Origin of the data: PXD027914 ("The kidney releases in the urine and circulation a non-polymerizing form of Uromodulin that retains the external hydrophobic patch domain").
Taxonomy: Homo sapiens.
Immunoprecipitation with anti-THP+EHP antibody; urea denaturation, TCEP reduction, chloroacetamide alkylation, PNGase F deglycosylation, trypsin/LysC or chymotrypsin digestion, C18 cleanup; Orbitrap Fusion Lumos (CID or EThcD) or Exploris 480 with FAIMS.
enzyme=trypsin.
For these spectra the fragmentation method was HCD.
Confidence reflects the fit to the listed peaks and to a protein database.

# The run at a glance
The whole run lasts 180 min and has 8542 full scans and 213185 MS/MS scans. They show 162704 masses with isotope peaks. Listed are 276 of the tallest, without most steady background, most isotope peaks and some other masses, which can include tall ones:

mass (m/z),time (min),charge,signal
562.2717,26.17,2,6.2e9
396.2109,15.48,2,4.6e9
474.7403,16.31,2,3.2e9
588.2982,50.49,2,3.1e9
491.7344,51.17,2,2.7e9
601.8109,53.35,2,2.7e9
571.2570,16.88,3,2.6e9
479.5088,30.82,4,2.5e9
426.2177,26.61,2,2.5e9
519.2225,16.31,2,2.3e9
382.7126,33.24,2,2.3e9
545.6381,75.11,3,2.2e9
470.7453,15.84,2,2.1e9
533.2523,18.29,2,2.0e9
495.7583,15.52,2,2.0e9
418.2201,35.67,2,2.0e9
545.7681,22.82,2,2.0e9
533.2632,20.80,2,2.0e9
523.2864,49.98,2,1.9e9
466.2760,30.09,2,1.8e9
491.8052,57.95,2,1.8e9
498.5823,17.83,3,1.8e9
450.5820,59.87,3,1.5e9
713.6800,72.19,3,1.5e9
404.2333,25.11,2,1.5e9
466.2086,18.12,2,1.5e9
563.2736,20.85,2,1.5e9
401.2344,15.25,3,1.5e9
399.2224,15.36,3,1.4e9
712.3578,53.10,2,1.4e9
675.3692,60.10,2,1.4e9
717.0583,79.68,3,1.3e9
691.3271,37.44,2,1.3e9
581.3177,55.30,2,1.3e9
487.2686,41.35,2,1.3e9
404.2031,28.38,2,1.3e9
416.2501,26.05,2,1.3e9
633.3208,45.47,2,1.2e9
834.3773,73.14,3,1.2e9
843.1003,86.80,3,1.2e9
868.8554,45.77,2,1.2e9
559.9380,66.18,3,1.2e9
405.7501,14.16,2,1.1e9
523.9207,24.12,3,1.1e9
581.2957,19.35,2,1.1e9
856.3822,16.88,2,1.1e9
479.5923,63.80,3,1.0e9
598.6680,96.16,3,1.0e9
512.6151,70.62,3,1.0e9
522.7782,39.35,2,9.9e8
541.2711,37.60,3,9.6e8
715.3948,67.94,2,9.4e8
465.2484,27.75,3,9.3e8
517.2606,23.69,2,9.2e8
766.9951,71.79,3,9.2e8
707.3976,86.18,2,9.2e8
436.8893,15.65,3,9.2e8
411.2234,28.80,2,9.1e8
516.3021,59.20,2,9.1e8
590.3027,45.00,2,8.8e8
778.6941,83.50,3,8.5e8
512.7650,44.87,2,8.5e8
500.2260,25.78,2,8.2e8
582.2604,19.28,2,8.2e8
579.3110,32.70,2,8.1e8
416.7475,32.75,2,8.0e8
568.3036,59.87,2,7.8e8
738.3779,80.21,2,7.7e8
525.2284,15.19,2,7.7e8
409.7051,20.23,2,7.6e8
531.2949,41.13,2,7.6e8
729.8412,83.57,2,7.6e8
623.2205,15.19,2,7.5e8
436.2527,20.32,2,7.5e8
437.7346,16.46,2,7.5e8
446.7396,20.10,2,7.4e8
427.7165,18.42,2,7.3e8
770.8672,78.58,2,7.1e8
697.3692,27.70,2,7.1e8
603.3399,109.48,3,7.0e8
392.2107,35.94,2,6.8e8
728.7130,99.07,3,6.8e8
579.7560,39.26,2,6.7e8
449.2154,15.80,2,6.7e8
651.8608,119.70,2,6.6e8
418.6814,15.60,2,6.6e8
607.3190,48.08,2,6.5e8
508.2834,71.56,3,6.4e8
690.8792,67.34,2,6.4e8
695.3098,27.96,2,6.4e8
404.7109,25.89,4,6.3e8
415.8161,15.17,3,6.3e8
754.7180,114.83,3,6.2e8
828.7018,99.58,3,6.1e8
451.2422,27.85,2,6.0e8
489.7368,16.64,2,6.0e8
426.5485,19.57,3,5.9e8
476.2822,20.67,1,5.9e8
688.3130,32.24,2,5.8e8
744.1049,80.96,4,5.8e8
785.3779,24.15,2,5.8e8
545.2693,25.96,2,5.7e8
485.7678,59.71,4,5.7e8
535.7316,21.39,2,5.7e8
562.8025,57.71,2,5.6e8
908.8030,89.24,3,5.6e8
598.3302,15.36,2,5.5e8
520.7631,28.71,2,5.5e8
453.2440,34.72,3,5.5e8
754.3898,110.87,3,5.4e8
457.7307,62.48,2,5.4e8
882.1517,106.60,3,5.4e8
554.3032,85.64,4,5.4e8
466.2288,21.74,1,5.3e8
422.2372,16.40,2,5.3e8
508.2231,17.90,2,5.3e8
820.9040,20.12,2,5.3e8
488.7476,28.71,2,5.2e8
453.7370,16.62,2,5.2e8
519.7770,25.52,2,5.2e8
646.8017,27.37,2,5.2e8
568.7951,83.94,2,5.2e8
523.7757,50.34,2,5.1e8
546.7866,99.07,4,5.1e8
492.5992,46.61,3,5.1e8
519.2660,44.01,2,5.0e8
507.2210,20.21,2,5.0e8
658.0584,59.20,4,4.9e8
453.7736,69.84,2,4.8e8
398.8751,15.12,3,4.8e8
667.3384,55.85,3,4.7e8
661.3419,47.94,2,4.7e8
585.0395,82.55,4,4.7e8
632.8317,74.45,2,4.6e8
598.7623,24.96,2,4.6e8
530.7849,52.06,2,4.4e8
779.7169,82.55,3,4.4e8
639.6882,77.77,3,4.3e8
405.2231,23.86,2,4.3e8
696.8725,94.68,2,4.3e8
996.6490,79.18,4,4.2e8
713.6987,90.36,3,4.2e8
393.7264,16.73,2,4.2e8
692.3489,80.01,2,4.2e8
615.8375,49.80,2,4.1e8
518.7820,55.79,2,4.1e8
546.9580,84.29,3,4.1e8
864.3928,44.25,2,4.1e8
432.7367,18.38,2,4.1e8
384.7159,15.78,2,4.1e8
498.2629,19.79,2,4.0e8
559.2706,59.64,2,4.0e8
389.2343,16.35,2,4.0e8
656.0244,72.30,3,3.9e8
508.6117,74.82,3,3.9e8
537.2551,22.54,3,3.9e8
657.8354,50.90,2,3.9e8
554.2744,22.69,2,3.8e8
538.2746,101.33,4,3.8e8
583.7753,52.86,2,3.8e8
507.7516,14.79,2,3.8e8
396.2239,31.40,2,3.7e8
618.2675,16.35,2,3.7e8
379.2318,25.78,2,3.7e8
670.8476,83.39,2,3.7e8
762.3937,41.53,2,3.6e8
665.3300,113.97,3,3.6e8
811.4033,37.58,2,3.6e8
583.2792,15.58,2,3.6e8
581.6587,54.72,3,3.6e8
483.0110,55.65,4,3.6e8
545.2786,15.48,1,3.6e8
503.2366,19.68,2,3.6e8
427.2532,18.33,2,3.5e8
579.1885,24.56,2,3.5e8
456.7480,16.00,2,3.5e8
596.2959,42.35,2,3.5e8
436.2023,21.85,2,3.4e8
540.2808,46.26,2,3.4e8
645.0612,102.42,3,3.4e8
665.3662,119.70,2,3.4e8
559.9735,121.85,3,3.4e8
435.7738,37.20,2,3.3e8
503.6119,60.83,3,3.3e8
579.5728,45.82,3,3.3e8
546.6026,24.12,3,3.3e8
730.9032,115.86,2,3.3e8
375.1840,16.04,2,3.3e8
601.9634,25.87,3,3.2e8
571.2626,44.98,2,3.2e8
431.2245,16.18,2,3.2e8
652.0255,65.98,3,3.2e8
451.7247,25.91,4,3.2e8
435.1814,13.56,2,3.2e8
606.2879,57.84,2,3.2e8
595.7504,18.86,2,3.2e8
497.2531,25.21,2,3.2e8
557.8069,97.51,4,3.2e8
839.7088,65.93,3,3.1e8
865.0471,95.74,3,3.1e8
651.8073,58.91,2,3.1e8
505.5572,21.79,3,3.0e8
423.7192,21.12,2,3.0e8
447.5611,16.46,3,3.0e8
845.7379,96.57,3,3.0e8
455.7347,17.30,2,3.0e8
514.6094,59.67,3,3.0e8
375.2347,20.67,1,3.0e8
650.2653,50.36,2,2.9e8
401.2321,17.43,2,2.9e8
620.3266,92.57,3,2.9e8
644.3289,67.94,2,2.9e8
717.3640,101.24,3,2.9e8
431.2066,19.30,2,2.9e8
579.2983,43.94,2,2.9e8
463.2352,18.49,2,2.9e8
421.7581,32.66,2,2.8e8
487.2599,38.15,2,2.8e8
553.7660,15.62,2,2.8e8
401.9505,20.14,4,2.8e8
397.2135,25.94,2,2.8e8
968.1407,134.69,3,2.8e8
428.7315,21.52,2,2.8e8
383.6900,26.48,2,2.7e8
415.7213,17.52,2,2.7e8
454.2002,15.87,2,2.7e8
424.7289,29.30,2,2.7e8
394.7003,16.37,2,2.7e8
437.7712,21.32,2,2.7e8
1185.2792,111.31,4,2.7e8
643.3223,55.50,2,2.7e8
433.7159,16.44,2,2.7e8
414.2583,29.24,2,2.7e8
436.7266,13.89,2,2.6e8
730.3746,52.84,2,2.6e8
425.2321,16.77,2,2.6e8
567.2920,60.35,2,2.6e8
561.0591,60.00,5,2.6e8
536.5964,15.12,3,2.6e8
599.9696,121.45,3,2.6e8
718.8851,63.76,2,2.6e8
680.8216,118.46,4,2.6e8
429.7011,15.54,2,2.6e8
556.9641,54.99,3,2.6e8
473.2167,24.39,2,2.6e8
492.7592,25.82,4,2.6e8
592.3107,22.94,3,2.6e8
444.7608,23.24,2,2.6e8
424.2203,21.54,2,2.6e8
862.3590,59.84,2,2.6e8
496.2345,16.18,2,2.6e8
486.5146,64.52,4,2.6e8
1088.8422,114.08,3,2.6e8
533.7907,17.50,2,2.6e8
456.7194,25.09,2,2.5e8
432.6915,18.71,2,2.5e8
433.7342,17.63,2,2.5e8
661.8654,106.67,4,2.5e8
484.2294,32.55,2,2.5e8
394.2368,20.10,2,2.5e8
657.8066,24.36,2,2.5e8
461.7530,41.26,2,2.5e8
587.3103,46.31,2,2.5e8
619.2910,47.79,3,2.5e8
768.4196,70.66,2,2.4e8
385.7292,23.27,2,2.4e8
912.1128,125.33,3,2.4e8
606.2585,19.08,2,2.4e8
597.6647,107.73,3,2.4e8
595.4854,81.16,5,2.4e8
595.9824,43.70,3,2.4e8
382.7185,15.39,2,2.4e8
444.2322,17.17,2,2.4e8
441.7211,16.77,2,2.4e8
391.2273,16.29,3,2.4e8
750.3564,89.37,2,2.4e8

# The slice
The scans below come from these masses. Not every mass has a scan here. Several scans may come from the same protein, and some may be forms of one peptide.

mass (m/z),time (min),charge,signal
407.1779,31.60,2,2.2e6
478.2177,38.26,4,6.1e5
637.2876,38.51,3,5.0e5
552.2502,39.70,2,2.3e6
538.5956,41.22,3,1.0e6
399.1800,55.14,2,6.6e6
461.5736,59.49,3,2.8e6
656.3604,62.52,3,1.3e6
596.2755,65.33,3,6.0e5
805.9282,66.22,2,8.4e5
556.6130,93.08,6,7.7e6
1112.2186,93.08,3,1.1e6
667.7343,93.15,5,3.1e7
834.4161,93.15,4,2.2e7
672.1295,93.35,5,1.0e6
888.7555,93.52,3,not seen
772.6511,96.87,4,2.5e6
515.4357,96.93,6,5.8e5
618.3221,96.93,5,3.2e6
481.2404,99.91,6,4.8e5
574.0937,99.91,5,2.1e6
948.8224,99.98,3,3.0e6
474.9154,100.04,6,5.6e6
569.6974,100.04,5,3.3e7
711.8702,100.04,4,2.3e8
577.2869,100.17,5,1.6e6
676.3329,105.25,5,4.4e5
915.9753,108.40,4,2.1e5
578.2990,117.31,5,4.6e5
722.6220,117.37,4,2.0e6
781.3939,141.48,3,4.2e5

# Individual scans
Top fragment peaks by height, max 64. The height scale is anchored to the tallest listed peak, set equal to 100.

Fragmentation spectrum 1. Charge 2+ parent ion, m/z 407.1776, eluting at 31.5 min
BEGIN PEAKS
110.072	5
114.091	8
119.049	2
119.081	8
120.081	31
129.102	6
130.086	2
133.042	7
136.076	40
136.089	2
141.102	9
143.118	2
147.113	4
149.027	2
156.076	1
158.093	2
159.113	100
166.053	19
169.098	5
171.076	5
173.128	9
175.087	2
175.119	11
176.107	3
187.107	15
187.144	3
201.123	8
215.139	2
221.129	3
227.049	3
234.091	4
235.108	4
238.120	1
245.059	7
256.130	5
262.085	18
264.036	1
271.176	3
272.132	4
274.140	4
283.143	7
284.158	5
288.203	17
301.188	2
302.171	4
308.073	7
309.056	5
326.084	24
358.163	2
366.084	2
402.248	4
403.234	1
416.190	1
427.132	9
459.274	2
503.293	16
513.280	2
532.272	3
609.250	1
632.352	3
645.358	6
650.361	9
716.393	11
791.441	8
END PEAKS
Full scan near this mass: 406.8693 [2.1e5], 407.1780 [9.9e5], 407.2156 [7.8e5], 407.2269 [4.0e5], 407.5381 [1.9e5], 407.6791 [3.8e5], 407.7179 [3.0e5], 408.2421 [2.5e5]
Labelled peaks: {"a2": 159.113, "y2": 326.084, "y1": 166.053, "y2-CH4SO": 262.085, "b2": 187.107, "y3": 427.132, "y2-H2O": 308.073, "Imm-C(cam)": 133.042, "b2-H2O": 169.098, "b3-H2O": 256.130, "internal SLT-H2O": 284.158, "internal SLT": 302.171, "b3": 274.140}
Candidate: SVSLTC(+57.02)M(+15.99)
Match confidence: very strong, 98%
Other contenders: none close

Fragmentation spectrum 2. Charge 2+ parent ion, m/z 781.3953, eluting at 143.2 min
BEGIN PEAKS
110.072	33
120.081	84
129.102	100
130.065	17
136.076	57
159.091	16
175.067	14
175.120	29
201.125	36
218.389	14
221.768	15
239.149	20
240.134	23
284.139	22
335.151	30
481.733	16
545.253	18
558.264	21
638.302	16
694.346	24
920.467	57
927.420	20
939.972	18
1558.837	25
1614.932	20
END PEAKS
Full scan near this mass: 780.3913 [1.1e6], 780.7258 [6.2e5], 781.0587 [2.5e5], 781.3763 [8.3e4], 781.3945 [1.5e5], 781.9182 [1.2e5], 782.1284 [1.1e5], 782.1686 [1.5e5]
Labelled peaks: no ion series assigned
Candidate: not identified

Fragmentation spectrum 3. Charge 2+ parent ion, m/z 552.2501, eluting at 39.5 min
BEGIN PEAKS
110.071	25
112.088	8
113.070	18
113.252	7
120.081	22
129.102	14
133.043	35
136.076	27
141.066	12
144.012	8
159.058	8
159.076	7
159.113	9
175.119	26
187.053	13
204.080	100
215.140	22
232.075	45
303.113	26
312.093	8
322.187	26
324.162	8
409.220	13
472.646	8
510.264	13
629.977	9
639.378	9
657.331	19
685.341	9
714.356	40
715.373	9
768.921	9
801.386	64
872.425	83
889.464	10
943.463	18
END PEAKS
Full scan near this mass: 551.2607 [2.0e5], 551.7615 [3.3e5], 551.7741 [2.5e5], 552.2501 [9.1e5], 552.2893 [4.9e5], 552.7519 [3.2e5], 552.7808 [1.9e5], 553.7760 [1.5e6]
Labelled peaks: {"a2": 204.080, "y8": 872.425, "y7": 801.386, "b2": 232.075, "y6": 714.356, "a1": 133.043, "b3": 303.113, "y1": 175.119, "Imm-F": 120.081, "y5": 657.331, "y9": 943.463, "y4": 510.264, "y3": 409.220, "internal AS-H2O": 141.066, "Imm-R-NH3": 112.088, "internal AS": 159.076}
Candidate: C(+57.02)AASGFTFSR
Match confidence: very strong, 99%
Other contenders: none close
Protein: Immunoglobulin gamma-1 heavy chain (P0DOX5)

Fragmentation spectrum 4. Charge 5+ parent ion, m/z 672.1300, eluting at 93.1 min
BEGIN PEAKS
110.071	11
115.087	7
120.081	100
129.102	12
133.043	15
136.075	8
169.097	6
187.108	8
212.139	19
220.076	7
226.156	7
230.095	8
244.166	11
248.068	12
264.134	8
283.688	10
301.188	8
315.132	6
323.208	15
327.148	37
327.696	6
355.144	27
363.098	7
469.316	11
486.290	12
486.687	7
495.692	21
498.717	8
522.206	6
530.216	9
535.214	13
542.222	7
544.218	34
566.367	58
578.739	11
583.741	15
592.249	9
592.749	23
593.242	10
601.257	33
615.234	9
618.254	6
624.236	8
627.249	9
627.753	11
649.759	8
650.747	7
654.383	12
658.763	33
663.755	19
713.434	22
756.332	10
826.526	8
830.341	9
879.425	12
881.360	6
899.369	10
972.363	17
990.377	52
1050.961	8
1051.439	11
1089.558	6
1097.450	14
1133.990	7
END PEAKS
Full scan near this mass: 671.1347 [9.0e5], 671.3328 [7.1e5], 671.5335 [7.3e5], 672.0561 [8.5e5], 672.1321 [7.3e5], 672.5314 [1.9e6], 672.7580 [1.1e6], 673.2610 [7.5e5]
Labelled peaks: {"Imm-F": 120.081, "y5": 566.367, "b8": 990.377, "b9^2": 544.218, "internal C(+57.02)PP": 355.144, "b10^2": 592.749, "y6": 713.434, "b8^2": 495.692, "b11-H2O^2": 663.755, "b8-H2O": 972.363, "Imm-C(cam)": 133.043, "b10-H2O^2": 583.741, "internal PPK": 323.208, "b9-H2O^2": 535.214, "b2": 248.068, "y1-H2O": 129.102, "Imm-H": 110.071, "y2": 244.166, "y4": 469.316, "y5^2": 283.688, "b5": 592.249, "b7": 830.341, "b19^2": 1050.961, "internal SV": 187.108, "y7": 826.526, "b8-H2O^2": 486.687, "y2-H2O": 226.156, "a2": 220.076, "b21-H2O^2": 1133.990, "b3": 363.098, "internal PA": 169.097}
Candidate: SC(+57.02)DKTHTC(+57.02)PPC(+57.02)PAPELLGGPSVFLFPPKPK + a sodium ion in place of a proton (+21.982 Da) (site open)
Match confidence: weak, 40%
Other contenders: none close
Protein: Immunoglobulin gamma-1 heavy chain (P0DOX5) (or a close relative), if the peptide is right

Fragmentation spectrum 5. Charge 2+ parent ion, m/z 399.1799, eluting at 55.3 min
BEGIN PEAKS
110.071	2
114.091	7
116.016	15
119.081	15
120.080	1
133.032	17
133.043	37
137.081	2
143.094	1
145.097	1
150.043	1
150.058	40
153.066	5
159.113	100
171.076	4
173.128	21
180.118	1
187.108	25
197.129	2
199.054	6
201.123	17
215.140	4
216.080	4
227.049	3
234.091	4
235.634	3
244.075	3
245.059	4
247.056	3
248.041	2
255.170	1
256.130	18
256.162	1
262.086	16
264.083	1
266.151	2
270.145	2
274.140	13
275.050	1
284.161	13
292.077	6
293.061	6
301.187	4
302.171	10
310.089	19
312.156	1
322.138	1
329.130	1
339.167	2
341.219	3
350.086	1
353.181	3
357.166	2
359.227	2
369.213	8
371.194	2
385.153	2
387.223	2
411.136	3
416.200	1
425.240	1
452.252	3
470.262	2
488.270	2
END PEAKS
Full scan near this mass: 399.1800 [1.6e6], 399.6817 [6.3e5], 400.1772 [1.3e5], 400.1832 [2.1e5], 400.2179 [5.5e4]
Compared with scan 1, the neutral mass is about 16.00 Da lighter. Shared peaks include that scan's b2 and b3. Shifted by that mass: that scan's y1 to 150.058, y2 to 310.089, y3 to 411.136.
Labelled peaks: {"a2": 159.113, "y1": 150.058, "Imm-C(cam)": 133.043, "b2": 187.108, "internal SL-CO": 173.128, "y2": 310.089, "b3-H2O": 256.130, "internal SL": 201.123, "internal TC(+57.02)": 262.086, "internal SLT-H2O": 284.161, "b3": 274.140, "internal SLT": 302.171, "b4-H2O": 369.213, "y2-H2O": 292.077, "internal TC(+57.02)-CO": 234.091, "internal LT": 215.140, "y3": 411.136, "internal TC(+57.02)-H2O": 244.075, "b5-H2O": 470.262, "b5": 488.270, "a4": 359.227, "b4": 387.223, "internal LT-H2O": 197.129}
Candidate: SVSLTC(+57.02)M
Match confidence: strong, 95%
Other contenders: none close

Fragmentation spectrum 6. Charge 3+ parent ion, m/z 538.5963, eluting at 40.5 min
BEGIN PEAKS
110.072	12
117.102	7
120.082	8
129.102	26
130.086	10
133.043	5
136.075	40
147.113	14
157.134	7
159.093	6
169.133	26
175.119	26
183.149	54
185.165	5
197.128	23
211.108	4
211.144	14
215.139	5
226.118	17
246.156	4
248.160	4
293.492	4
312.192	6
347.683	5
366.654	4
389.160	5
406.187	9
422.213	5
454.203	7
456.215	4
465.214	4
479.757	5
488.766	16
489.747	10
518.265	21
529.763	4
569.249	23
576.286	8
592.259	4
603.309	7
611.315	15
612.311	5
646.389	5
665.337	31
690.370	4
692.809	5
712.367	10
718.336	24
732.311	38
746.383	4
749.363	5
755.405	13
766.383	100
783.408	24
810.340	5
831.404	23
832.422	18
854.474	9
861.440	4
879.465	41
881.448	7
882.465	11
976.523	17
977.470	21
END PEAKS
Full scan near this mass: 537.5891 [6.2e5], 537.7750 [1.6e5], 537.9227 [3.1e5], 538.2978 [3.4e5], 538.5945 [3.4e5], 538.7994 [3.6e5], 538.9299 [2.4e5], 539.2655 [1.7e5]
Labelled peaks: {"b7-NH3": 766.383, "Imm-Y": 136.075, "y5": 732.311, "y1": 175.119, "b7": 783.408, "y4": 569.249, "b5": 611.315, "a7": 755.405, "b8": 882.465, "b6": 712.367, "y3": 406.187, "a8": 854.474, "y3-NH3": 389.160, "b6-H2O^2": 347.683, "Imm-C(cam)": 133.043, "y5^2": 366.654, "y2": 246.156}
Candidate: LRPEDTAVYYC(+57.02)AR
Match confidence: very strong, 99%
Other contenders: none close
Protein: Immunoglobulin gamma-1 heavy chain (P0DOX5)

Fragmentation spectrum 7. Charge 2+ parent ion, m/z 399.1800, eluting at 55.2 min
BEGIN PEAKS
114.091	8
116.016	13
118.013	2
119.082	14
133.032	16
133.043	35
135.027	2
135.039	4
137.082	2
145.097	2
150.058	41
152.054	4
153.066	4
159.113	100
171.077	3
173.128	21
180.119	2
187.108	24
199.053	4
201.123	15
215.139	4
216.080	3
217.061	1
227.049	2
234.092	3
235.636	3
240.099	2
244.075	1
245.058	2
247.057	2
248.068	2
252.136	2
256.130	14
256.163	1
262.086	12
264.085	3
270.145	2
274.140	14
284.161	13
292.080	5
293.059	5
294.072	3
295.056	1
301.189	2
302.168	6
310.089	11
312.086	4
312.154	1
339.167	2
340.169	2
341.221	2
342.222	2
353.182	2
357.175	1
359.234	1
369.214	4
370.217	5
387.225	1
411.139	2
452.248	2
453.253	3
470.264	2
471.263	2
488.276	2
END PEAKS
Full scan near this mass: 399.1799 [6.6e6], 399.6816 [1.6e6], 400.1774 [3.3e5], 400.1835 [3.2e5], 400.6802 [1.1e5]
Same precursor as scan 5 and at about the same time. The peaks in common include that scan's b2, b3, b4, b5, y1, y2 and y3.
Labelled peaks: {"a2": 159.113, "y1": 150.058, "Imm-C(cam)": 133.043, "b2": 187.108, "internal SL-CO": 173.128, "internal SL": 201.123, "b3": 274.140, "b3-H2O": 256.130, "internal SLT-H2O": 284.161, "internal TC(+57.02)": 262.086, "y2": 310.089, "internal SLT": 302.168, "y2-H2O": 292.080, "b4-H2O": 369.214, "internal LT": 215.139, "internal TC(+57.02)-CO": 234.092, "b5": 488.276, "y3": 411.139, "b5-H2O": 470.264, "internal TC(+57.02)-H2O": 244.075, "b4": 387.225}
Candidate: SVSLTC(+57.02)M
Match confidence: strong, 95%
Other contenders: none close

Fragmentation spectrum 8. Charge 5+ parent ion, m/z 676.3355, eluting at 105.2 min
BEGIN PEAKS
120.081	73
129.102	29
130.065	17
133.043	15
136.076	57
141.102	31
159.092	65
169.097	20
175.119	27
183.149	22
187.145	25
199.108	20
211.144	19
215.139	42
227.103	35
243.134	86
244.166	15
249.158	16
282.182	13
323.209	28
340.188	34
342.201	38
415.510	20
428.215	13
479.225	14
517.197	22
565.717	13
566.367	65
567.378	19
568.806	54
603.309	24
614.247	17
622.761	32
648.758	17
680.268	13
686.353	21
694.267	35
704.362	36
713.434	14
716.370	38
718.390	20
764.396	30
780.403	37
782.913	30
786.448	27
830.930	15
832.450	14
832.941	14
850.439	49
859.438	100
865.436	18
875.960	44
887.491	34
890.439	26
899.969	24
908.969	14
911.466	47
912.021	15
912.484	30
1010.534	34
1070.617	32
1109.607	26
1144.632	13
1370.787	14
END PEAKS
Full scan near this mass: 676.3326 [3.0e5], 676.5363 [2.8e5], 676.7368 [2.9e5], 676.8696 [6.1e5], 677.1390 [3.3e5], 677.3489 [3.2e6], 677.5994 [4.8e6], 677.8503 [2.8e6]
Labelled peaks: no ion series assigned
Candidate: none found

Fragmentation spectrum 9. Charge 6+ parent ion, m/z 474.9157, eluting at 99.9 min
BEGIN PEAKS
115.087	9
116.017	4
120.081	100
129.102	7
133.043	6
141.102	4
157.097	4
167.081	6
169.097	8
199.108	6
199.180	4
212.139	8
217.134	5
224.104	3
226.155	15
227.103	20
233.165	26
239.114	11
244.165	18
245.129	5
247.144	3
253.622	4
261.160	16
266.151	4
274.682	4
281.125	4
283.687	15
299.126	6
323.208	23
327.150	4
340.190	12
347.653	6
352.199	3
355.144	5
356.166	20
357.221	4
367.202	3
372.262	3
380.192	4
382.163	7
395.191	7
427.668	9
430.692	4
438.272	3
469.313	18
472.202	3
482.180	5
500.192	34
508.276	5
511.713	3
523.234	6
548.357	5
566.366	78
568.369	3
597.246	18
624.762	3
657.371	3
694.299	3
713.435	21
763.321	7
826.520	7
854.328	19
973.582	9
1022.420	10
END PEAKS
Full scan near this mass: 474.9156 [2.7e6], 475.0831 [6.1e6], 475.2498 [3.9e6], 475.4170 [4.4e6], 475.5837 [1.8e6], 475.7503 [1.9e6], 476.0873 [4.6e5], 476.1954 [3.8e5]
Labelled peaks: {"Imm-F": 120.081, "y5": 566.366, "b4": 500.192, "internal FL-CO": 233.165, "internal PPK": 323.208, "y6": 713.435, "internal PE": 227.103, "b7": 854.328, "y4": 469.313, "y2": 244.165, "b5": 597.246, "internal FL": 261.160, "y5^2": 283.687, "y2-H2O": 226.155, "b2": 239.114, "b9": 1022.420, "y8": 973.582, "b7^2": 427.668, "internal PA": 169.097, "y1-H2O": 129.102, "y7": 826.520, "internal PAPE": 395.191, "internal PPC(+57.02)PA": 523.234, "internal PE-CO": 199.108, "Imm-C(cam)": 133.043, "b5^2": 299.126, "b6^2": 347.653, "internal FP-CO": 217.134, "internal PAPEL": 508.276, "internal C(+57.02)PP": 355.144, "internal FP": 245.129, "b4-H2O": 482.180, "internal PA-CO": 141.102, "y6^2": 357.221, "internal PAP": 266.151, "b9^2": 511.713, "internal VF": 247.144, "y3": 372.262, "b6": 694.299, "b11^2": 624.762}
Candidate: THTC(+57.02)PPC(+57.02)PAPELLGGPSVFLFPPKPK
Match confidence: very strong, 99%
Other contenders: none close
Protein: Immunoglobulin gamma-1 heavy chain (P0DOX5) (or a close relative)

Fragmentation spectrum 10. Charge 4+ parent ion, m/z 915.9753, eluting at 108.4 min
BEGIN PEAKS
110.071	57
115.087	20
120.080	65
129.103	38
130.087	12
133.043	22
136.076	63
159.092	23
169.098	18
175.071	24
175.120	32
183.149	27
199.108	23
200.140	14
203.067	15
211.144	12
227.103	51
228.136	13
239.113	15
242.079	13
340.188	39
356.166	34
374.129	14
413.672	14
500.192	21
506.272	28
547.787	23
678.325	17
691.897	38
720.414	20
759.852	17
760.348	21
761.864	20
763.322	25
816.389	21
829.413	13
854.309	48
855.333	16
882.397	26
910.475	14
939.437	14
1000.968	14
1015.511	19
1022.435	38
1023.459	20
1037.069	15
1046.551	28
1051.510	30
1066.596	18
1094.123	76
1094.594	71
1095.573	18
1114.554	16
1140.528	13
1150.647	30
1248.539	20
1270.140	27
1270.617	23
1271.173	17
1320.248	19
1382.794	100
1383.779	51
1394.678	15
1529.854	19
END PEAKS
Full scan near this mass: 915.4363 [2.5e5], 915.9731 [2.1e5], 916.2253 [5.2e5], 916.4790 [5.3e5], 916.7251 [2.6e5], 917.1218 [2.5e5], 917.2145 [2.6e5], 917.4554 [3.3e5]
Compared with scan 9, the neutral mass is about 816.42 Da heavier. The peaks in common include scan 9's b2, b4 and b9. Shifted by that mass, divided by the ion's charge: that scan's y5 to 1382.794 (y12 here), y5^2 to 691.897 (y12^2 here), y6 to 1529.854 (y13 here).
Labelled peaks: {"y12": 1382.794, "y20^2": 1094.123, "Imm-F": 120.080, "Imm-H": 110.071, "internal PEL": 340.188, "y12^2": 691.897, "b9": 1022.435, "y1": 175.120, "y21^2": 1150.647, "y4": 506.272, "Imm-C(cam)": 133.043, "b4": 500.192, "y6": 720.414, "y13": 1529.854, "y24^2": 1320.248, "b2": 239.113, "y18^2": 1037.069, "b19-H2O^2": 1000.968, "internal LGG": 228.136}
Candidate: THTC(+57.02)PPC(+57.02)PAPELLGGPSVFLFPPKPKDTLMISR
Match confidence: strong, 90%
Other contenders: none close
Protein: Immunoglobulin gamma-1 heavy chain (P0DOX5) (or a close relative)

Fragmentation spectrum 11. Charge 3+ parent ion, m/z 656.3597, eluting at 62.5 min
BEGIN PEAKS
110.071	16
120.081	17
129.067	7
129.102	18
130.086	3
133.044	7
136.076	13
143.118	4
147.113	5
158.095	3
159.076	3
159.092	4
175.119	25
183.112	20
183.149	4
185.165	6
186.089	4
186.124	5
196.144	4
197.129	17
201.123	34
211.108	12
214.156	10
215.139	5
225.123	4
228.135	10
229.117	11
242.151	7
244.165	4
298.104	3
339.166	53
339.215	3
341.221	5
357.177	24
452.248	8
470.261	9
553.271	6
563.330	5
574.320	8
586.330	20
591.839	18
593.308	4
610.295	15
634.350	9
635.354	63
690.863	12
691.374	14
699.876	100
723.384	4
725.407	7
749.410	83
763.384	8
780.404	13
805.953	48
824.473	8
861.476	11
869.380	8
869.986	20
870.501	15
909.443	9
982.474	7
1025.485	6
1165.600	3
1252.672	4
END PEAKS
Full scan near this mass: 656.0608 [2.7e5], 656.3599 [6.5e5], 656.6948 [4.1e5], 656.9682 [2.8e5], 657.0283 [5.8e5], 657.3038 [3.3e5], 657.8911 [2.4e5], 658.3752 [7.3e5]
Labelled peaks: {"y14^2": 699.876, "y15^2": 749.410, "y13^2": 635.354, "b3-H2O": 339.166, "y16^2": 805.953, "a2": 201.123, "y1": 175.119, "b3": 357.177, "y17^2": 869.986, "y12^2": 591.839, "b2-H2O": 211.108, "y17-NH3^2": 861.476, "b2": 229.117, "internal QL-CO": 214.156, "internal VQ": 228.135, "b4": 470.261, "b4-H2O": 452.248, "internal QL": 242.151, "y11^2": 563.330, "internal VQL": 341.221, "y13-NH3": 1252.672, "y1-NH3": 158.095}
Candidate: Q(+0.98)VQLVQ(+0.98)SGGGVVQPGRSLR
Match confidence: strong, 90%
Other contenders: none close
Protein: Immunoglobulin gamma-1 heavy chain (P0DOX5)

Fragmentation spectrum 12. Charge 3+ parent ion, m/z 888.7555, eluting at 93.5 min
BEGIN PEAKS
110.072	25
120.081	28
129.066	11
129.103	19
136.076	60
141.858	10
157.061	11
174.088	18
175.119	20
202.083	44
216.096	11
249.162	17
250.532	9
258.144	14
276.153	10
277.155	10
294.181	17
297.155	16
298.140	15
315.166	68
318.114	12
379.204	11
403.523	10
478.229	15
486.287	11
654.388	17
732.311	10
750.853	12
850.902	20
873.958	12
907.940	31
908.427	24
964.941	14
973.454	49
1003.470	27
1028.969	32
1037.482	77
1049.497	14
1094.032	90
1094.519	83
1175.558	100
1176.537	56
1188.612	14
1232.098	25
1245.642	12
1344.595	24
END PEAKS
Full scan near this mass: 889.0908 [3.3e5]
Labelled peaks: {"internal NSL": 315.166, "Imm-Y": 136.076, "y16^2": 973.454, "y15^2": 907.940, "y8": 1003.470, "y11": 1344.595, "b16-H2O^2": 908.427, "y14^2": 850.902, "y1": 175.119, "internal NSL-H2O": 297.155, "y16-NH3^2": 964.941, "y12^2": 750.853, "b2": 216.096, "y5": 732.311}
Candidate: NTLYLNMNSLRPEDTAVYYC(+57.02)AR
Match confidence: strong, 90%
Other contenders: none close
Protein: Immunoglobulin gamma-1 heavy chain (P0DOX5)

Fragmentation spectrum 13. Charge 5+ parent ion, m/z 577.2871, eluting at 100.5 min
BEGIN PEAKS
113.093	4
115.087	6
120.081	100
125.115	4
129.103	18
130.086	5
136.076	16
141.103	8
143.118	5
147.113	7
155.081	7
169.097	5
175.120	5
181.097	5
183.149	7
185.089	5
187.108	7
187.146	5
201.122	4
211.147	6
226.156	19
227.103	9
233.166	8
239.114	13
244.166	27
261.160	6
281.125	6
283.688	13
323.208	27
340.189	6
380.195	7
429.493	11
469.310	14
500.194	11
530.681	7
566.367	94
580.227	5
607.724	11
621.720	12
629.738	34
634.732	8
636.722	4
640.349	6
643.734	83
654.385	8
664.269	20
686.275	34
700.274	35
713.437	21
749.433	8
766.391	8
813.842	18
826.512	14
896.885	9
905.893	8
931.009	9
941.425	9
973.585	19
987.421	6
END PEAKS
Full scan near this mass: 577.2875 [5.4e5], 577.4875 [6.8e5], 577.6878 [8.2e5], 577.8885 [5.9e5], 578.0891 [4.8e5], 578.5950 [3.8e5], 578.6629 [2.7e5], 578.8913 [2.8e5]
Relative to scan 9, this peptide measures about 37.95 Da heavier. Shared peaks include scan 9's b4, y2, y4, y5, y5^2, y6, y7 and y8. Moved by the same mass, divided by the ion's charge: that scan's b11^2 to 643.734.
Labelled peaks: {"Imm-F": 120.081, "y5": 566.367, "b11^2": 643.734, "b12^2": 700.274, "internal PPK": 323.208, "y2": 244.166, "y6": 713.437, "y8": 973.585, "y2-H2O": 226.156, "y1-H2O": 129.103, "b15^2": 813.842, "y7": 826.512, "y4": 469.310, "b2": 239.114, "y5^2": 283.688, "b4": 500.194, "b17-H2O^2": 896.885, "y17^2": 931.009, "b17^2": 905.893, "internal PA-CO": 141.103, "b11-H2O^2": 634.732, "internal FL-CO": 233.166, "internal SV": 187.108, "y1": 147.113, "internal GP": 155.081, "internal FL": 261.160, "y1-NH3": 130.086, "internal PA": 169.097}
Candidate: THTC(+57.02)PPC(+57.02)PAPELLGGPSVFLFPPKPK plus a calcium ion in place of two protons (+37.947 Da), site not determined
Match confidence: strong, 90%
Other contenders: none close
Protein: Immunoglobulin gamma-1 heavy chain (P0DOX5) (or a close relative)

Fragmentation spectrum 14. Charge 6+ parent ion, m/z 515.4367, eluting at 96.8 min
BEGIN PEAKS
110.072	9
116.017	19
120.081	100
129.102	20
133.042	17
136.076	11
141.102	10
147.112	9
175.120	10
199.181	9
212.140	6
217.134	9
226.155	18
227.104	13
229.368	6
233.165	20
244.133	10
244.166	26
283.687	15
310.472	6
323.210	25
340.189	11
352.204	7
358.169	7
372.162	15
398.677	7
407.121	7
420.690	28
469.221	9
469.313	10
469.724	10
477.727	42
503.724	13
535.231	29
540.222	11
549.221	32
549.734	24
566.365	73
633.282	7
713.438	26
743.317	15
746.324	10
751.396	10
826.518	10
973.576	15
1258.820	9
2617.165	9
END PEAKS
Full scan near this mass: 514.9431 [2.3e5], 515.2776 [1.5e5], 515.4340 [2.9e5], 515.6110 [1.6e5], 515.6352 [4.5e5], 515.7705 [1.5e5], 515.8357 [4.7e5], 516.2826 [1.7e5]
Relative to scan 9, the neutral mass is about 243.13 Da heavier. The peaks in common include that scan's y2, y4, y5, y5^2, y6, y7 and y8. Moved by the same mass, divided by the ion's charge: that scan's b4 to 743.317 (b6 here), b5^2 to 420.690 (b7^2 here), b6^2 to 469.221 (b8^2 here), b7^2 to 549.221 (b9^2 here), b9^2 to 633.282 (b11^2 here).
Labelled peaks: {"Imm-F": 120.081, "y5": 566.365, "b9^2": 549.221, "b7^2": 420.690, "y6": 713.438, "y2": 244.166, "internal PPK": 323.210, "y1-H2O": 129.102, "y2-H2O": 226.155, "Imm-C(cam)": 133.042, "y8": 973.576, "y5^2": 283.687, "b6^2": 372.162, "b6": 743.317, "b2-NH3": 227.104, "b9-H2O^2": 540.222, "internal PEL": 340.189, "b13^2": 746.324, "b2": 244.133, "y4": 469.313, "b8^2 isotope": 469.724, "y7": 826.518, "Imm-H": 110.072, "b8^2": 469.221, "y1": 147.112, "b11^2": 633.282}
Candidate: DKTHTC(+57.02)PPC(+57.02)PAPELLGGPSVFLFPPKPK
Match confidence: very strong, 99%
Other contenders: none close
Protein: Immunoglobulin gamma-1 heavy chain (P0DOX5) (or a close relative)

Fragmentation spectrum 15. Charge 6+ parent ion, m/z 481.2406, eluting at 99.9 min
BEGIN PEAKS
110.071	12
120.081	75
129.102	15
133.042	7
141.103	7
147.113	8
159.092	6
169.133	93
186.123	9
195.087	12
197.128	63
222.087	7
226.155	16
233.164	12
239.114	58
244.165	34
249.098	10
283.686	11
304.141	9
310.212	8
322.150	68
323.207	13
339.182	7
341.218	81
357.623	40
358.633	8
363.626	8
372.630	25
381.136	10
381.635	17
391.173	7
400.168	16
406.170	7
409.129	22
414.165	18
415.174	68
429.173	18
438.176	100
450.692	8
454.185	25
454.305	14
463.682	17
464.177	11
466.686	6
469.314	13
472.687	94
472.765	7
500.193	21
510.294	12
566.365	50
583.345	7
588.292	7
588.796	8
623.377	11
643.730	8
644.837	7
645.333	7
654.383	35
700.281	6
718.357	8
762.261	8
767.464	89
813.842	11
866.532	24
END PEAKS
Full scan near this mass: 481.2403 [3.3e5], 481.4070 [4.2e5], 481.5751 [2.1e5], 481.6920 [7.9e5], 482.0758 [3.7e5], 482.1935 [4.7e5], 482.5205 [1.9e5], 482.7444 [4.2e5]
Labelled peaks: {"internal LLGG": 341.218, "Imm-F": 120.081, "b3-H2O": 322.150, "b2": 239.114, "y5": 566.365, "y2": 244.165, "b4": 500.193, "y2-H2O": 226.155, "y1-H2O": 129.102, "y4": 469.314, "internal PPK": 323.207, "Imm-H": 110.071, "b15^2": 813.842, "y5^2": 283.686, "y1": 147.113, "b11^2": 643.730, "Imm-C(cam)": 133.042, "b12^2": 700.281}
Candidate: THTC(+57.02)PPC(+57.02)PAPELLGGPSVFLFPPKPK and a calcium ion in place of two protons (+37.947 Da), position not fixed by the fragments
Match confidence: weak, 40%
Other contenders: none close
Protein: Immunoglobulin gamma-1 heavy chain (P0DOX5) (or a close relative), if the peptide is right

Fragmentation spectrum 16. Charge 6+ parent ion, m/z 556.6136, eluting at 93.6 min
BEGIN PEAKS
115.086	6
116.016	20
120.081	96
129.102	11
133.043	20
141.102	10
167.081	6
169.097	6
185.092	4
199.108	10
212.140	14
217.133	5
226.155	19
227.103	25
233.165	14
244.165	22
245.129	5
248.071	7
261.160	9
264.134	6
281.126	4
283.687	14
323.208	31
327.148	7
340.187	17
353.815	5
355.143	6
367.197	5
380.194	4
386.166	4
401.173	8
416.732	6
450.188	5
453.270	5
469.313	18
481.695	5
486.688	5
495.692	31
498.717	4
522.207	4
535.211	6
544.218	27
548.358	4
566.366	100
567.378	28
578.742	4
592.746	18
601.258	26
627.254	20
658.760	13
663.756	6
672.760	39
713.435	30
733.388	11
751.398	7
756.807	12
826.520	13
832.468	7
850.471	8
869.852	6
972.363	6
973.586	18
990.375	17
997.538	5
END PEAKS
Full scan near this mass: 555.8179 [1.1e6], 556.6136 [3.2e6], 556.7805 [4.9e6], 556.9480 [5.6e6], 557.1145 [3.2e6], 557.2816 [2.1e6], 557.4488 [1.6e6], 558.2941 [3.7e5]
Against scan 14, the neutral mass is about 247.06 Da heavier. Recurring here: scan 14's y2, y4, y5, y5^2, y6, y7 and y8. Shifted by that mass, divided by the ion's charge: scan 14's b6 to 990.375 (b8 here), b6^2 to 495.692 (b8^2 here), b7^2 to 544.218 (b9^2 here), b8^2 to 592.746 (b10^2 here), b9^2 to 672.760 (b11^2 here).
Labelled peaks: {"y5": 566.366, "Imm-F": 120.081, "b11^2": 672.760, "b8^2": 495.692, "internal PPK": 323.208, "y6": 713.435, "b9^2": 544.218, "internal PE": 227.103, "y2": 244.165, "Imm-C(cam)": 133.043, "y2-H2O": 226.155, "y4": 469.313, "b10^2": 592.746, "y8": 973.586, "b8": 990.375, "internal PEL": 340.187, "internal FL-CO": 233.165, "y5^2": 283.687, "y7": 826.520, "b13^2": 756.807, "y1-H2O": 129.102, "internal PE-CO": 199.108, "internal PA-CO": 141.102, "internal FL": 261.160, "b2": 248.071, "internal C(+57.02)PP": 355.143, "b11-H2O^2": 663.756, "internal PS-H2O": 167.081, "b15^2": 869.852, "b9-H2O^2": 535.211, "b8-H2O": 972.363, "internal PA": 169.097, "internal PELL": 453.270, "internal FP-CO": 217.133, "internal FP": 245.129, "b8-H2O^2": 486.688, "internal PS": 185.092}
Candidate: SC(+57.02)DKTHTC(+57.02)PPC(+57.02)PAPELLGGPSVFLFPPKPK
Match confidence: strong, 90%
Other contenders: none close
Protein: Immunoglobulin gamma-1 heavy chain (P0DOX5) (or a close relative)

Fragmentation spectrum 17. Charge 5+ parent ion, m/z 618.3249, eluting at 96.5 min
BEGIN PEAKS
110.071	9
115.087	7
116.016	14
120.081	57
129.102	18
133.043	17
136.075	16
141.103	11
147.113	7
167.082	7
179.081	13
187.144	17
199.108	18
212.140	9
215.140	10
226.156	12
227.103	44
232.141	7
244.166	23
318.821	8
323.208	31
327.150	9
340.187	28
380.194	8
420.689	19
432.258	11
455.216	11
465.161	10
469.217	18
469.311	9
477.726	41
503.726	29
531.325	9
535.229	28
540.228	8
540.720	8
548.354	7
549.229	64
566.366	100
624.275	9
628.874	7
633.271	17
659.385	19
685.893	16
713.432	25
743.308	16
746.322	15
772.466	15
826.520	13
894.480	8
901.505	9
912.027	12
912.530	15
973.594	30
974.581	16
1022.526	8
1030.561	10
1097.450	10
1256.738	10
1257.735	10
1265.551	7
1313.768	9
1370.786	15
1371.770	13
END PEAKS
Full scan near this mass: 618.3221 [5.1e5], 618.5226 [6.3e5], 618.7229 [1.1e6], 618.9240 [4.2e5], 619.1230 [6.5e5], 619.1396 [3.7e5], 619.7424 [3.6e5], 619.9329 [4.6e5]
The same neutral mass as scan 14, at another charge and at about the same time. Shared peaks include that scan's b13^2, y1, y2, y4, y5, y6, y7 and y8.
Labelled peaks: {"y5": 566.366, "b9^2": 549.229, "Imm-F": 120.081, "b2-NH3": 227.103, "internal PPK": 323.208, "y8": 973.594, "internal PEL": 340.187, "y6": 713.432, "y2": 244.166, "b7^2": 420.689, "y1-H2O": 129.102, "b8^2": 469.217, "b11^2": 633.271, "Imm-C(cam)": 133.043, "b6": 743.308, "y13^2": 685.893, "b13^2": 746.322, "y13": 1370.786, "y17^2 isotope": 912.530, "y7": 826.520, "y17^2": 912.027, "y2-H2O": 226.156, "b9": 1097.450, "y11 isotope": 1257.735, "y11": 1256.738, "Imm-H": 110.071, "b11-H2O^2": 624.275, "y4": 469.311, "y12": 1313.768, "b9-NH3^2": 540.720, "b9-H2O^2": 540.228, "y1": 147.113, "b11": 1265.551, "y11^2": 628.874}
Candidate: DKTHTC(+57.02)PPC(+57.02)PAPELLGGPSVFLFPPKPK
Match confidence: strong, 90%
Other contenders: none close
Protein: Immunoglobulin gamma-1 heavy chain (P0DOX5) (or a close relative)

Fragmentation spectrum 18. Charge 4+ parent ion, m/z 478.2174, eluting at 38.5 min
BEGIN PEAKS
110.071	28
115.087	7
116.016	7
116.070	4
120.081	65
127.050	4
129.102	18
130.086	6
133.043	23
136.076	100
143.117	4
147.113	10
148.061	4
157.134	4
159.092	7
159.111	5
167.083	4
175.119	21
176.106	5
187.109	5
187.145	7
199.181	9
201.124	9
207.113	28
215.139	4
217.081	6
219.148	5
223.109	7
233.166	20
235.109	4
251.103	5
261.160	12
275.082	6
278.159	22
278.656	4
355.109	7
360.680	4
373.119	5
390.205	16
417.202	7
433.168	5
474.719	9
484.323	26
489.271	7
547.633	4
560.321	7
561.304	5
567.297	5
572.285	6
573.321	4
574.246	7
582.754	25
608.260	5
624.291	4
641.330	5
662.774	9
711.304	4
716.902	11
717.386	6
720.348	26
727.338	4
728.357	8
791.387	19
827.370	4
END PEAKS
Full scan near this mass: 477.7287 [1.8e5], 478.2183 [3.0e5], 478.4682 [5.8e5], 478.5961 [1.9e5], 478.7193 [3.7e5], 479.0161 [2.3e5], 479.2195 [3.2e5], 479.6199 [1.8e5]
Labelled peaks: {"Imm-Y": 136.076, "Imm-F": 120.081, "Imm-H": 110.071, "y9^2": 582.754, "Imm-C(cam)": 133.043, "y4^2": 278.159, "y1": 175.119, "a2": 233.166, "b3": 390.205, "b2": 261.160, "y10^2": 662.774, "y7^2": 474.719, "b6-H2O": 728.357, "b4": 489.271, "y6^2": 417.202, "y9-NH3^2": 574.246, "internal SE": 217.081, "y11^2": 711.304}
Candidate: FIEVPC(+57.02)SEDYDSHRR
Match confidence: very strong, 99%
Other contenders: none close
Protein: 2-oxoglutarate and iron-dependent oxygenase domain-containing protein 3 (OGFOD3, Q6PK18)

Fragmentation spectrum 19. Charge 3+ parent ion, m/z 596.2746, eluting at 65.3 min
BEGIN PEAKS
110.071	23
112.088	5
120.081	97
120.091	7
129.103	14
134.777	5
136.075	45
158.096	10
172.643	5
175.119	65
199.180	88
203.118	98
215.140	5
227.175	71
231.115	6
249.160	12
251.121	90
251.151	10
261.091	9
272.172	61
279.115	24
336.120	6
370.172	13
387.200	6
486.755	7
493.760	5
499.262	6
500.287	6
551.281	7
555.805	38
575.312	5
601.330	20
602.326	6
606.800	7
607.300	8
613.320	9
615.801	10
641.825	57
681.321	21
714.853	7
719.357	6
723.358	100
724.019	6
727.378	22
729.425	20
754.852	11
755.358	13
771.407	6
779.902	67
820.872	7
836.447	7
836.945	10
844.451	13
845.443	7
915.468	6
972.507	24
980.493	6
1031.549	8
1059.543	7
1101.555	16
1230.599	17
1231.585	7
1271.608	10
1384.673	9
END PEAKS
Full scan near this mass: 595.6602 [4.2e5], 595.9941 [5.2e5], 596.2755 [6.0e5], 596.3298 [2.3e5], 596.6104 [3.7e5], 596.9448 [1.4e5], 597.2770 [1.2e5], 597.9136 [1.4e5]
Labelled peaks: {"Imm-F": 120.081, "a2": 251.121, "y1": 175.119, "y2": 272.172, "b2": 279.115, "y9": 972.507, "y12^2": 681.321, "y5": 601.330, "y6": 729.425, "y11": 1230.599, "y10": 1101.555, "y7": 844.451, "y13^2 isotope": 755.358, "y13^2": 754.852, "y11^2": 615.801, "y11-H2O^2 isotope": 607.300, "y10^2": 551.281, "y11-H2O^2": 606.800, "y9^2": 486.755, "y4": 500.287, "Imm-R-NH3": 112.088}
Candidate: FMFMEEGAN(+0.98)KTVEPR
Match confidence: very strong, 99%
Other contenders: none close
Protein: 2-oxoglutarate and iron-dependent oxygenase domain-containing protein 3 (OGFOD3, Q6PK18)

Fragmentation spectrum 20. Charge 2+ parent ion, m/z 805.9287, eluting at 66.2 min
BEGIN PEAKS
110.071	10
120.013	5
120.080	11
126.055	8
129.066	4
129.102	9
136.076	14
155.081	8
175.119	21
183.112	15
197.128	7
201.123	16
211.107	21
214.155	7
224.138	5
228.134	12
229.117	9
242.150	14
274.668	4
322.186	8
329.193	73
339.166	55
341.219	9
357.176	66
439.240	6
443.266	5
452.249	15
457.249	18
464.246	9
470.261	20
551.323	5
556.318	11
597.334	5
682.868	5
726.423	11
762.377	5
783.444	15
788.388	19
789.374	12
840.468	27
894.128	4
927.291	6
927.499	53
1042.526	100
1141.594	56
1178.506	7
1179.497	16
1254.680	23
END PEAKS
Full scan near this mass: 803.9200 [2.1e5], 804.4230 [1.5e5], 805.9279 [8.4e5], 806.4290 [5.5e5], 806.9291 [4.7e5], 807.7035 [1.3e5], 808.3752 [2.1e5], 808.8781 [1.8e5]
Compared with scan 11, the neutral mass is about 356.21 Da lighter. The peaks in common include scan 11's b2, b3, b4 and y1.
Labelled peaks: {"y11": 1042.526, "y3": 329.193, "b3": 357.176, "y12": 1141.594, "b3-H2O": 339.166, "y13": 1254.680, "y1": 175.119, "b2-H2O": 211.107, "b4": 470.261, "y4": 457.249, "a2": 201.123, "b4-H2O": 452.249, "internal QL": 242.150, "internal VQ": 228.134, "y5": 556.318, "internal VQL": 341.219, "b2": 229.117, "internal PG": 155.081, "internal QL-CO": 214.155, "y4-H2O": 439.240, "b5-H2O": 551.323, "y14-H2O^2": 682.868}
Candidate: Q(+0.98)VQLVQ(+0.98)SGGGVVQPGR
Match confidence: strong, 90%
Other contenders: QVQ(+0.98)LVQ(+0.98)SGGGVVQPGR (very weak, 5%)
Protein: Immunoglobulin gamma-1 heavy chain (P0DOX5)

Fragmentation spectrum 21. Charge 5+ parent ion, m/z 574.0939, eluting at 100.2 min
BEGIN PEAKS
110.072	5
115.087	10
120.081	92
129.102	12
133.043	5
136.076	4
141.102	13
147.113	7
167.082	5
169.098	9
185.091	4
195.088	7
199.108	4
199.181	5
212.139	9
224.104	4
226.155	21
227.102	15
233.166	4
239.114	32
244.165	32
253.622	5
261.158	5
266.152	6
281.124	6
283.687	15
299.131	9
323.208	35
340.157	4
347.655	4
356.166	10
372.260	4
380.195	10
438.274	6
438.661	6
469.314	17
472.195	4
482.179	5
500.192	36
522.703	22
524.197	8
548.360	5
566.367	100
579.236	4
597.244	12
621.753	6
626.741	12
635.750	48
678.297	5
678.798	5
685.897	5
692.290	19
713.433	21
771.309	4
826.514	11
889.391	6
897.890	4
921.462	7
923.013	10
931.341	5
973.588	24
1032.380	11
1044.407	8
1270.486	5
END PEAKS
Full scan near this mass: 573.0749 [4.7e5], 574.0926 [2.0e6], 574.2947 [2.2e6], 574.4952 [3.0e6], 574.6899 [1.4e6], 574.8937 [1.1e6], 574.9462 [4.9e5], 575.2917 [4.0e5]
Relative to scan 9, the neutral mass is about 21.98 Da heavier. Recurring here: scan 9's y2, y3, y4, y5, y5^2, y6, y7 and y8. Moved by the same mass, divided by the ion's charge: that scan's b11^2 to 635.750.
Labelled peaks: {"y5": 566.367, "Imm-F": 120.081, "b11^2": 635.750, "b4": 500.192, "internal PPK": 323.208, "y2": 244.165, "b2": 239.114, "y8": 973.588, "y2-H2O": 226.155, "y6": 713.433, "b12^2": 692.290, "y4": 469.314, "y5^2": 283.687, "internal PA-CO": 141.102, "b11-H2O^2": 626.741, "b5": 597.244, "y1-H2O": 129.102, "y7": 826.514, "y17^2": 923.013, "internal PA": 169.098, "b5^2": 299.131, "y1": 147.113, "internal PAP": 266.152, "b4-H2O": 482.179, "y13^2": 685.897, "Imm-C(cam)": 133.043, "internal PS-H2O": 167.082, "Imm-H": 110.072, "b11": 1270.486, "internal FL": 261.158, "internal FL-CO": 233.166, "y3": 372.260, "b6^2": 347.655, "internal PS": 185.091, "b3": 340.157, "b5-H2O": 579.236, "a4": 472.195, "b17^2": 897.890}
Candidate: THTC(+57.02)PPC(+57.02)PAPELLGGPSVFLFPPKPK and a sodium ion in place of a proton (+21.982 Da), position not fixed by the fragments
Match confidence: strong, 90%
Other contenders: none close
Protein: Immunoglobulin gamma-1 heavy chain (P0DOX5) (or a close relative)

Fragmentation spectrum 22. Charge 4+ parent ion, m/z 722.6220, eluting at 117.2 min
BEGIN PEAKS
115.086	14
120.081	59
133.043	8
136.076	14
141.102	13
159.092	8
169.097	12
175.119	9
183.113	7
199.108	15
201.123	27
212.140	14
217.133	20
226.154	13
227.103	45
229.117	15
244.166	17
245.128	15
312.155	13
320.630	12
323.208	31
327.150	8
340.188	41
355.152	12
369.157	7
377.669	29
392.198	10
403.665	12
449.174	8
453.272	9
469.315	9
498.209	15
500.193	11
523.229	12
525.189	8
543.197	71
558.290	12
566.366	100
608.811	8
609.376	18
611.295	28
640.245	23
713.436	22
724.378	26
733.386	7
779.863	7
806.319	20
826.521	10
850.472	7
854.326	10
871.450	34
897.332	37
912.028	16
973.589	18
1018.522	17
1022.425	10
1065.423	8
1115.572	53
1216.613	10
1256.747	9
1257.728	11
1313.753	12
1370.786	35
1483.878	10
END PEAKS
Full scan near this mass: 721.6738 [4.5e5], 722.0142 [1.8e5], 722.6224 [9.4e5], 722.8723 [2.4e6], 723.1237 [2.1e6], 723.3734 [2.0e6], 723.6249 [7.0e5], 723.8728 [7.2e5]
Compared with scan 9, the neutral mass is about 43.01 Da heavier. Recurring here: that scan's y2, y4, y5, y6, y7 and y8. Moved by the same mass, divided by the ion's charge: that scan's b4 to 543.197, b5 to 640.245, b5^2 to 320.630, b6^2 to 369.157, b7 to 897.332.
Labelled peaks: {"y5": 566.366, "b4": 543.197, "Imm-F": 120.081, "internal PE": 227.103, "internal PEL": 340.188, "b7": 897.332, "y13": 1370.786, "internal PPK": 323.208, "b5": 640.245, "y6": 713.436, "internal FP-CO": 217.133, "y8": 973.589, "y2": 244.166, "y17^2": 912.028, "internal PE-CO": 199.108, "internal FP": 245.128, "internal PA-CO": 141.102, "y2-H2O": 226.154, "y12": 1313.753, "internal PA": 169.097, "b5^2": 320.630, "y7": 826.521, "y14": 1483.878, "internal PELL": 453.272, "y11": 1256.747, "y4": 469.315, "Imm-C(cam)": 133.043, "b9": 1065.423, "b4-H2O": 525.189, "b7^2": 449.174, "b6^2": 369.157}
Candidate: (+43.01)-THTC(+57.02)PPC(+57.02)PAPELLGGPSVFLFPPKPK
Match confidence: strong, 90%
Other contenders: none close
Protein: Immunoglobulin gamma-1 heavy chain (P0DOX5) (or a close relative)

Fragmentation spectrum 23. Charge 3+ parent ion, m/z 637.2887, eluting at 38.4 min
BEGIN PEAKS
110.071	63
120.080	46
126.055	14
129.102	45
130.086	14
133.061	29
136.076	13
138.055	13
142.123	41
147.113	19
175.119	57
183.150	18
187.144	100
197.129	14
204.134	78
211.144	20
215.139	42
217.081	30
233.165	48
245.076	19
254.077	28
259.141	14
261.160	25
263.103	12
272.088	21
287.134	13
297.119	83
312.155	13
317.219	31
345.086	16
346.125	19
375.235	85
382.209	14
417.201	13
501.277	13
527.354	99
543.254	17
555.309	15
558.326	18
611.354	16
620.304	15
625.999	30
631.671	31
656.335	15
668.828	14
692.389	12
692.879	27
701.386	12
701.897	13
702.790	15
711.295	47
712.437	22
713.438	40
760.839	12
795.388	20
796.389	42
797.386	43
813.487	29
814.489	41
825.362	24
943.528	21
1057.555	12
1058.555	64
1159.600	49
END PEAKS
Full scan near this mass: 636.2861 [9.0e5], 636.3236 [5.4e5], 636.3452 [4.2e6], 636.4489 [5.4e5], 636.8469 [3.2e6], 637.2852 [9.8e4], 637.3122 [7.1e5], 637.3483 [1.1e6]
Same neutral mass as scan 18, in a different charge state and at about the same time. Shared peaks include scan 18's b2, y1, y6^2 and y11^2.
Labelled peaks: {"Imm-H": 110.071, "y1": 175.119, "a2": 233.165, "y11^2": 711.295, "Imm-F": 120.080, "b2": 261.160, "y13^2": 825.362, "y11-NH3^2": 702.790, "y4": 555.309, "Imm-Y": 136.076, "y6^2": 417.201, "y12^2": 760.839}
Candidate: FIEVPC(+57.02)SEDYDSHRR
Match confidence: strong, 90%
Other contenders: none close
Protein: 2-oxoglutarate and iron-dependent oxygenase domain-containing protein 3 (OGFOD3, Q6PK18)

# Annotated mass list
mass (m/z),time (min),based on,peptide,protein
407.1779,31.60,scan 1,SVSLTC(+57.02)M(+15.99),-
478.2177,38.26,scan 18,FIEVPC(+57.02)SEDYDSHRR,OGFOD3
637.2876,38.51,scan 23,FIEVPC(+57.02)SEDYDSHRR,OGFOD3
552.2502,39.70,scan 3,C(+57.02)AASGFTFSR,Immunoglobulin gamma-1 heavy chain (P0DOX5)
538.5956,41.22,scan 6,LRPEDTAVYYC(+57.02)AR,Immunoglobulin gamma-1 heavy chain (P0DOX5)
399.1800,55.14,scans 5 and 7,SVSLTC(+57.02)M,-
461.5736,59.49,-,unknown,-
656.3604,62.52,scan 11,Q(+0.98)VQLVQ(+0.98)SGGGVVQPGRSLR,Immunoglobulin gamma-1 heavy chain (P0DOX5)
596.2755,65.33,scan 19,FMFMEEGAN(+0.98)KTVEPR,OGFOD3
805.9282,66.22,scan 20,Q(+0.98)VQLVQ(+0.98)SGGGVVQPGR (site uncertain),Immunoglobulin gamma-1 heavy chain (P0DOX5)
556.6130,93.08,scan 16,SC(+57.02)DKTHTC(+57.02)PPC(+57.02)PAPELLGGPSVFLFPPKPK,Immunoglobulin gamma-1 heavy chain (P0DOX5) (or a close relative)
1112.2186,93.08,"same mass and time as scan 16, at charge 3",SC(+57.02)DKTHTC(+57.02)PPC(+57.02)PAPELLGGPSVFLFPPKPK,Immunoglobulin gamma-1 heavy chain (P0DOX5) (or a close relative)
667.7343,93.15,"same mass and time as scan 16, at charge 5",SC(+57.02)DKTHTC(+57.02)PPC(+57.02)PAPELLGGPSVFLFPPKPK,Immunoglobulin gamma-1 heavy chain (P0DOX5) (or a close relative)
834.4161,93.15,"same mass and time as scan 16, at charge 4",SC(+57.02)DKTHTC(+57.02)PPC(+57.02)PAPELLGGPSVFLFPPKPK,Immunoglobulin gamma-1 heavy chain (P0DOX5) (or a close relative)
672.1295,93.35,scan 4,"SC(+57.02)DKTHTC(+57.02)PPC(+57.02)PAPELLGGPSVFLFPPKPK plus a sodium ion in place of a proton (+21.982 Da), site not determined (only a guess)","Immunoglobulin gamma-1 heavy chain (P0DOX5) (or a close relative), if the peptide is right"
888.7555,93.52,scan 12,NTLYLNMNSLRPEDTAVYYC(+57.02)AR,Immunoglobulin gamma-1 heavy chain (P0DOX5)
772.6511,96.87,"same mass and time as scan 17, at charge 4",DKTHTC(+57.02)PPC(+57.02)PAPELLGGPSVFLFPPKPK,Immunoglobulin gamma-1 heavy chain (P0DOX5) (or a close relative)
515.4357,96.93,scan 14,DKTHTC(+57.02)PPC(+57.02)PAPELLGGPSVFLFPPKPK,Immunoglobulin gamma-1 heavy chain (P0DOX5) (or a close relative)
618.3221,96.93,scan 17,DKTHTC(+57.02)PPC(+57.02)PAPELLGGPSVFLFPPKPK,Immunoglobulin gamma-1 heavy chain (P0DOX5) (or a close relative)
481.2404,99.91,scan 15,THTC(+57.02)PPC(+57.02)PAPELLGGPSVFLFPPKPK with a calcium ion in place of two protons (+37.947 Da) (unlocalised) (only a guess),"Immunoglobulin gamma-1 heavy chain (P0DOX5) (or a close relative), if the peptide is right"
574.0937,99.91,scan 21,THTC(+57.02)PPC(+57.02)PAPELLGGPSVFLFPPKPK + a sodium ion in place of a proton (+21.982 Da) (site open),Immunoglobulin gamma-1 heavy chain (P0DOX5) (or a close relative)
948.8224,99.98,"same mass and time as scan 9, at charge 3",THTC(+57.02)PPC(+57.02)PAPELLGGPSVFLFPPKPK,Immunoglobulin gamma-1 heavy chain (P0DOX5) (or a close relative)
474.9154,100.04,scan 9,THTC(+57.02)PPC(+57.02)PAPELLGGPSVFLFPPKPK,Immunoglobulin gamma-1 heavy chain (P0DOX5) (or a close relative)
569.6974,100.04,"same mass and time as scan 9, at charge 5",THTC(+57.02)PPC(+57.02)PAPELLGGPSVFLFPPKPK,Immunoglobulin gamma-1 heavy chain (P0DOX5) (or a close relative)
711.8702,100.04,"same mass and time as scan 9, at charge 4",THTC(+57.02)PPC(+57.02)PAPELLGGPSVFLFPPKPK,Immunoglobulin gamma-1 heavy chain (P0DOX5) (or a close relative)
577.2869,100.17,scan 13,"THTC(+57.02)PPC(+57.02)PAPELLGGPSVFLFPPKPK, carrying a calcium ion in place of two protons (+37.947 Da) at an undetermined site",Immunoglobulin gamma-1 heavy chain (P0DOX5) (or a close relative)
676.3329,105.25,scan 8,unknown,-
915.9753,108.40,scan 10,THTC(+57.02)PPC(+57.02)PAPELLGGPSVFLFPPKPKDTLMISR,Immunoglobulin gamma-1 heavy chain (P0DOX5) (or a close relative)
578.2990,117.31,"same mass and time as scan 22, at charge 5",(+43.01)-THTC(+57.02)PPC(+57.02)PAPELLGGPSVFLFPPKPK,Immunoglobulin gamma-1 heavy chain (P0DOX5) (or a close relative)
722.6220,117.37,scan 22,(+43.01)-THTC(+57.02)PPC(+57.02)PAPELLGGPSVFLFPPKPK,Immunoglobulin gamma-1 heavy chain (P0DOX5) (or a close relative)
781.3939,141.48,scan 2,unknown,-

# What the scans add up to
- Scans 3, 6, 9, 10, 11, 12, 13, 14, 16, 17, 20, 21 and 22: 9 peptides of Immunoglobulin gamma-1 heavy chain (P0DOX5). These scans cover residues 1-19, 22-31, 77-98 and 221-257 of its 449 residues. 4 of the peptides could also come from a close relative. Scans 4 and 15 may belong here too.
- Scans 18, 19 and 23: 2 peptides of 2-oxoglutarate and iron-dependent oxygenase domain-containing protein 3 (OGFOD3, Q6PK18). These scans cover residues 85-99 and 259-273 of its 319 residues.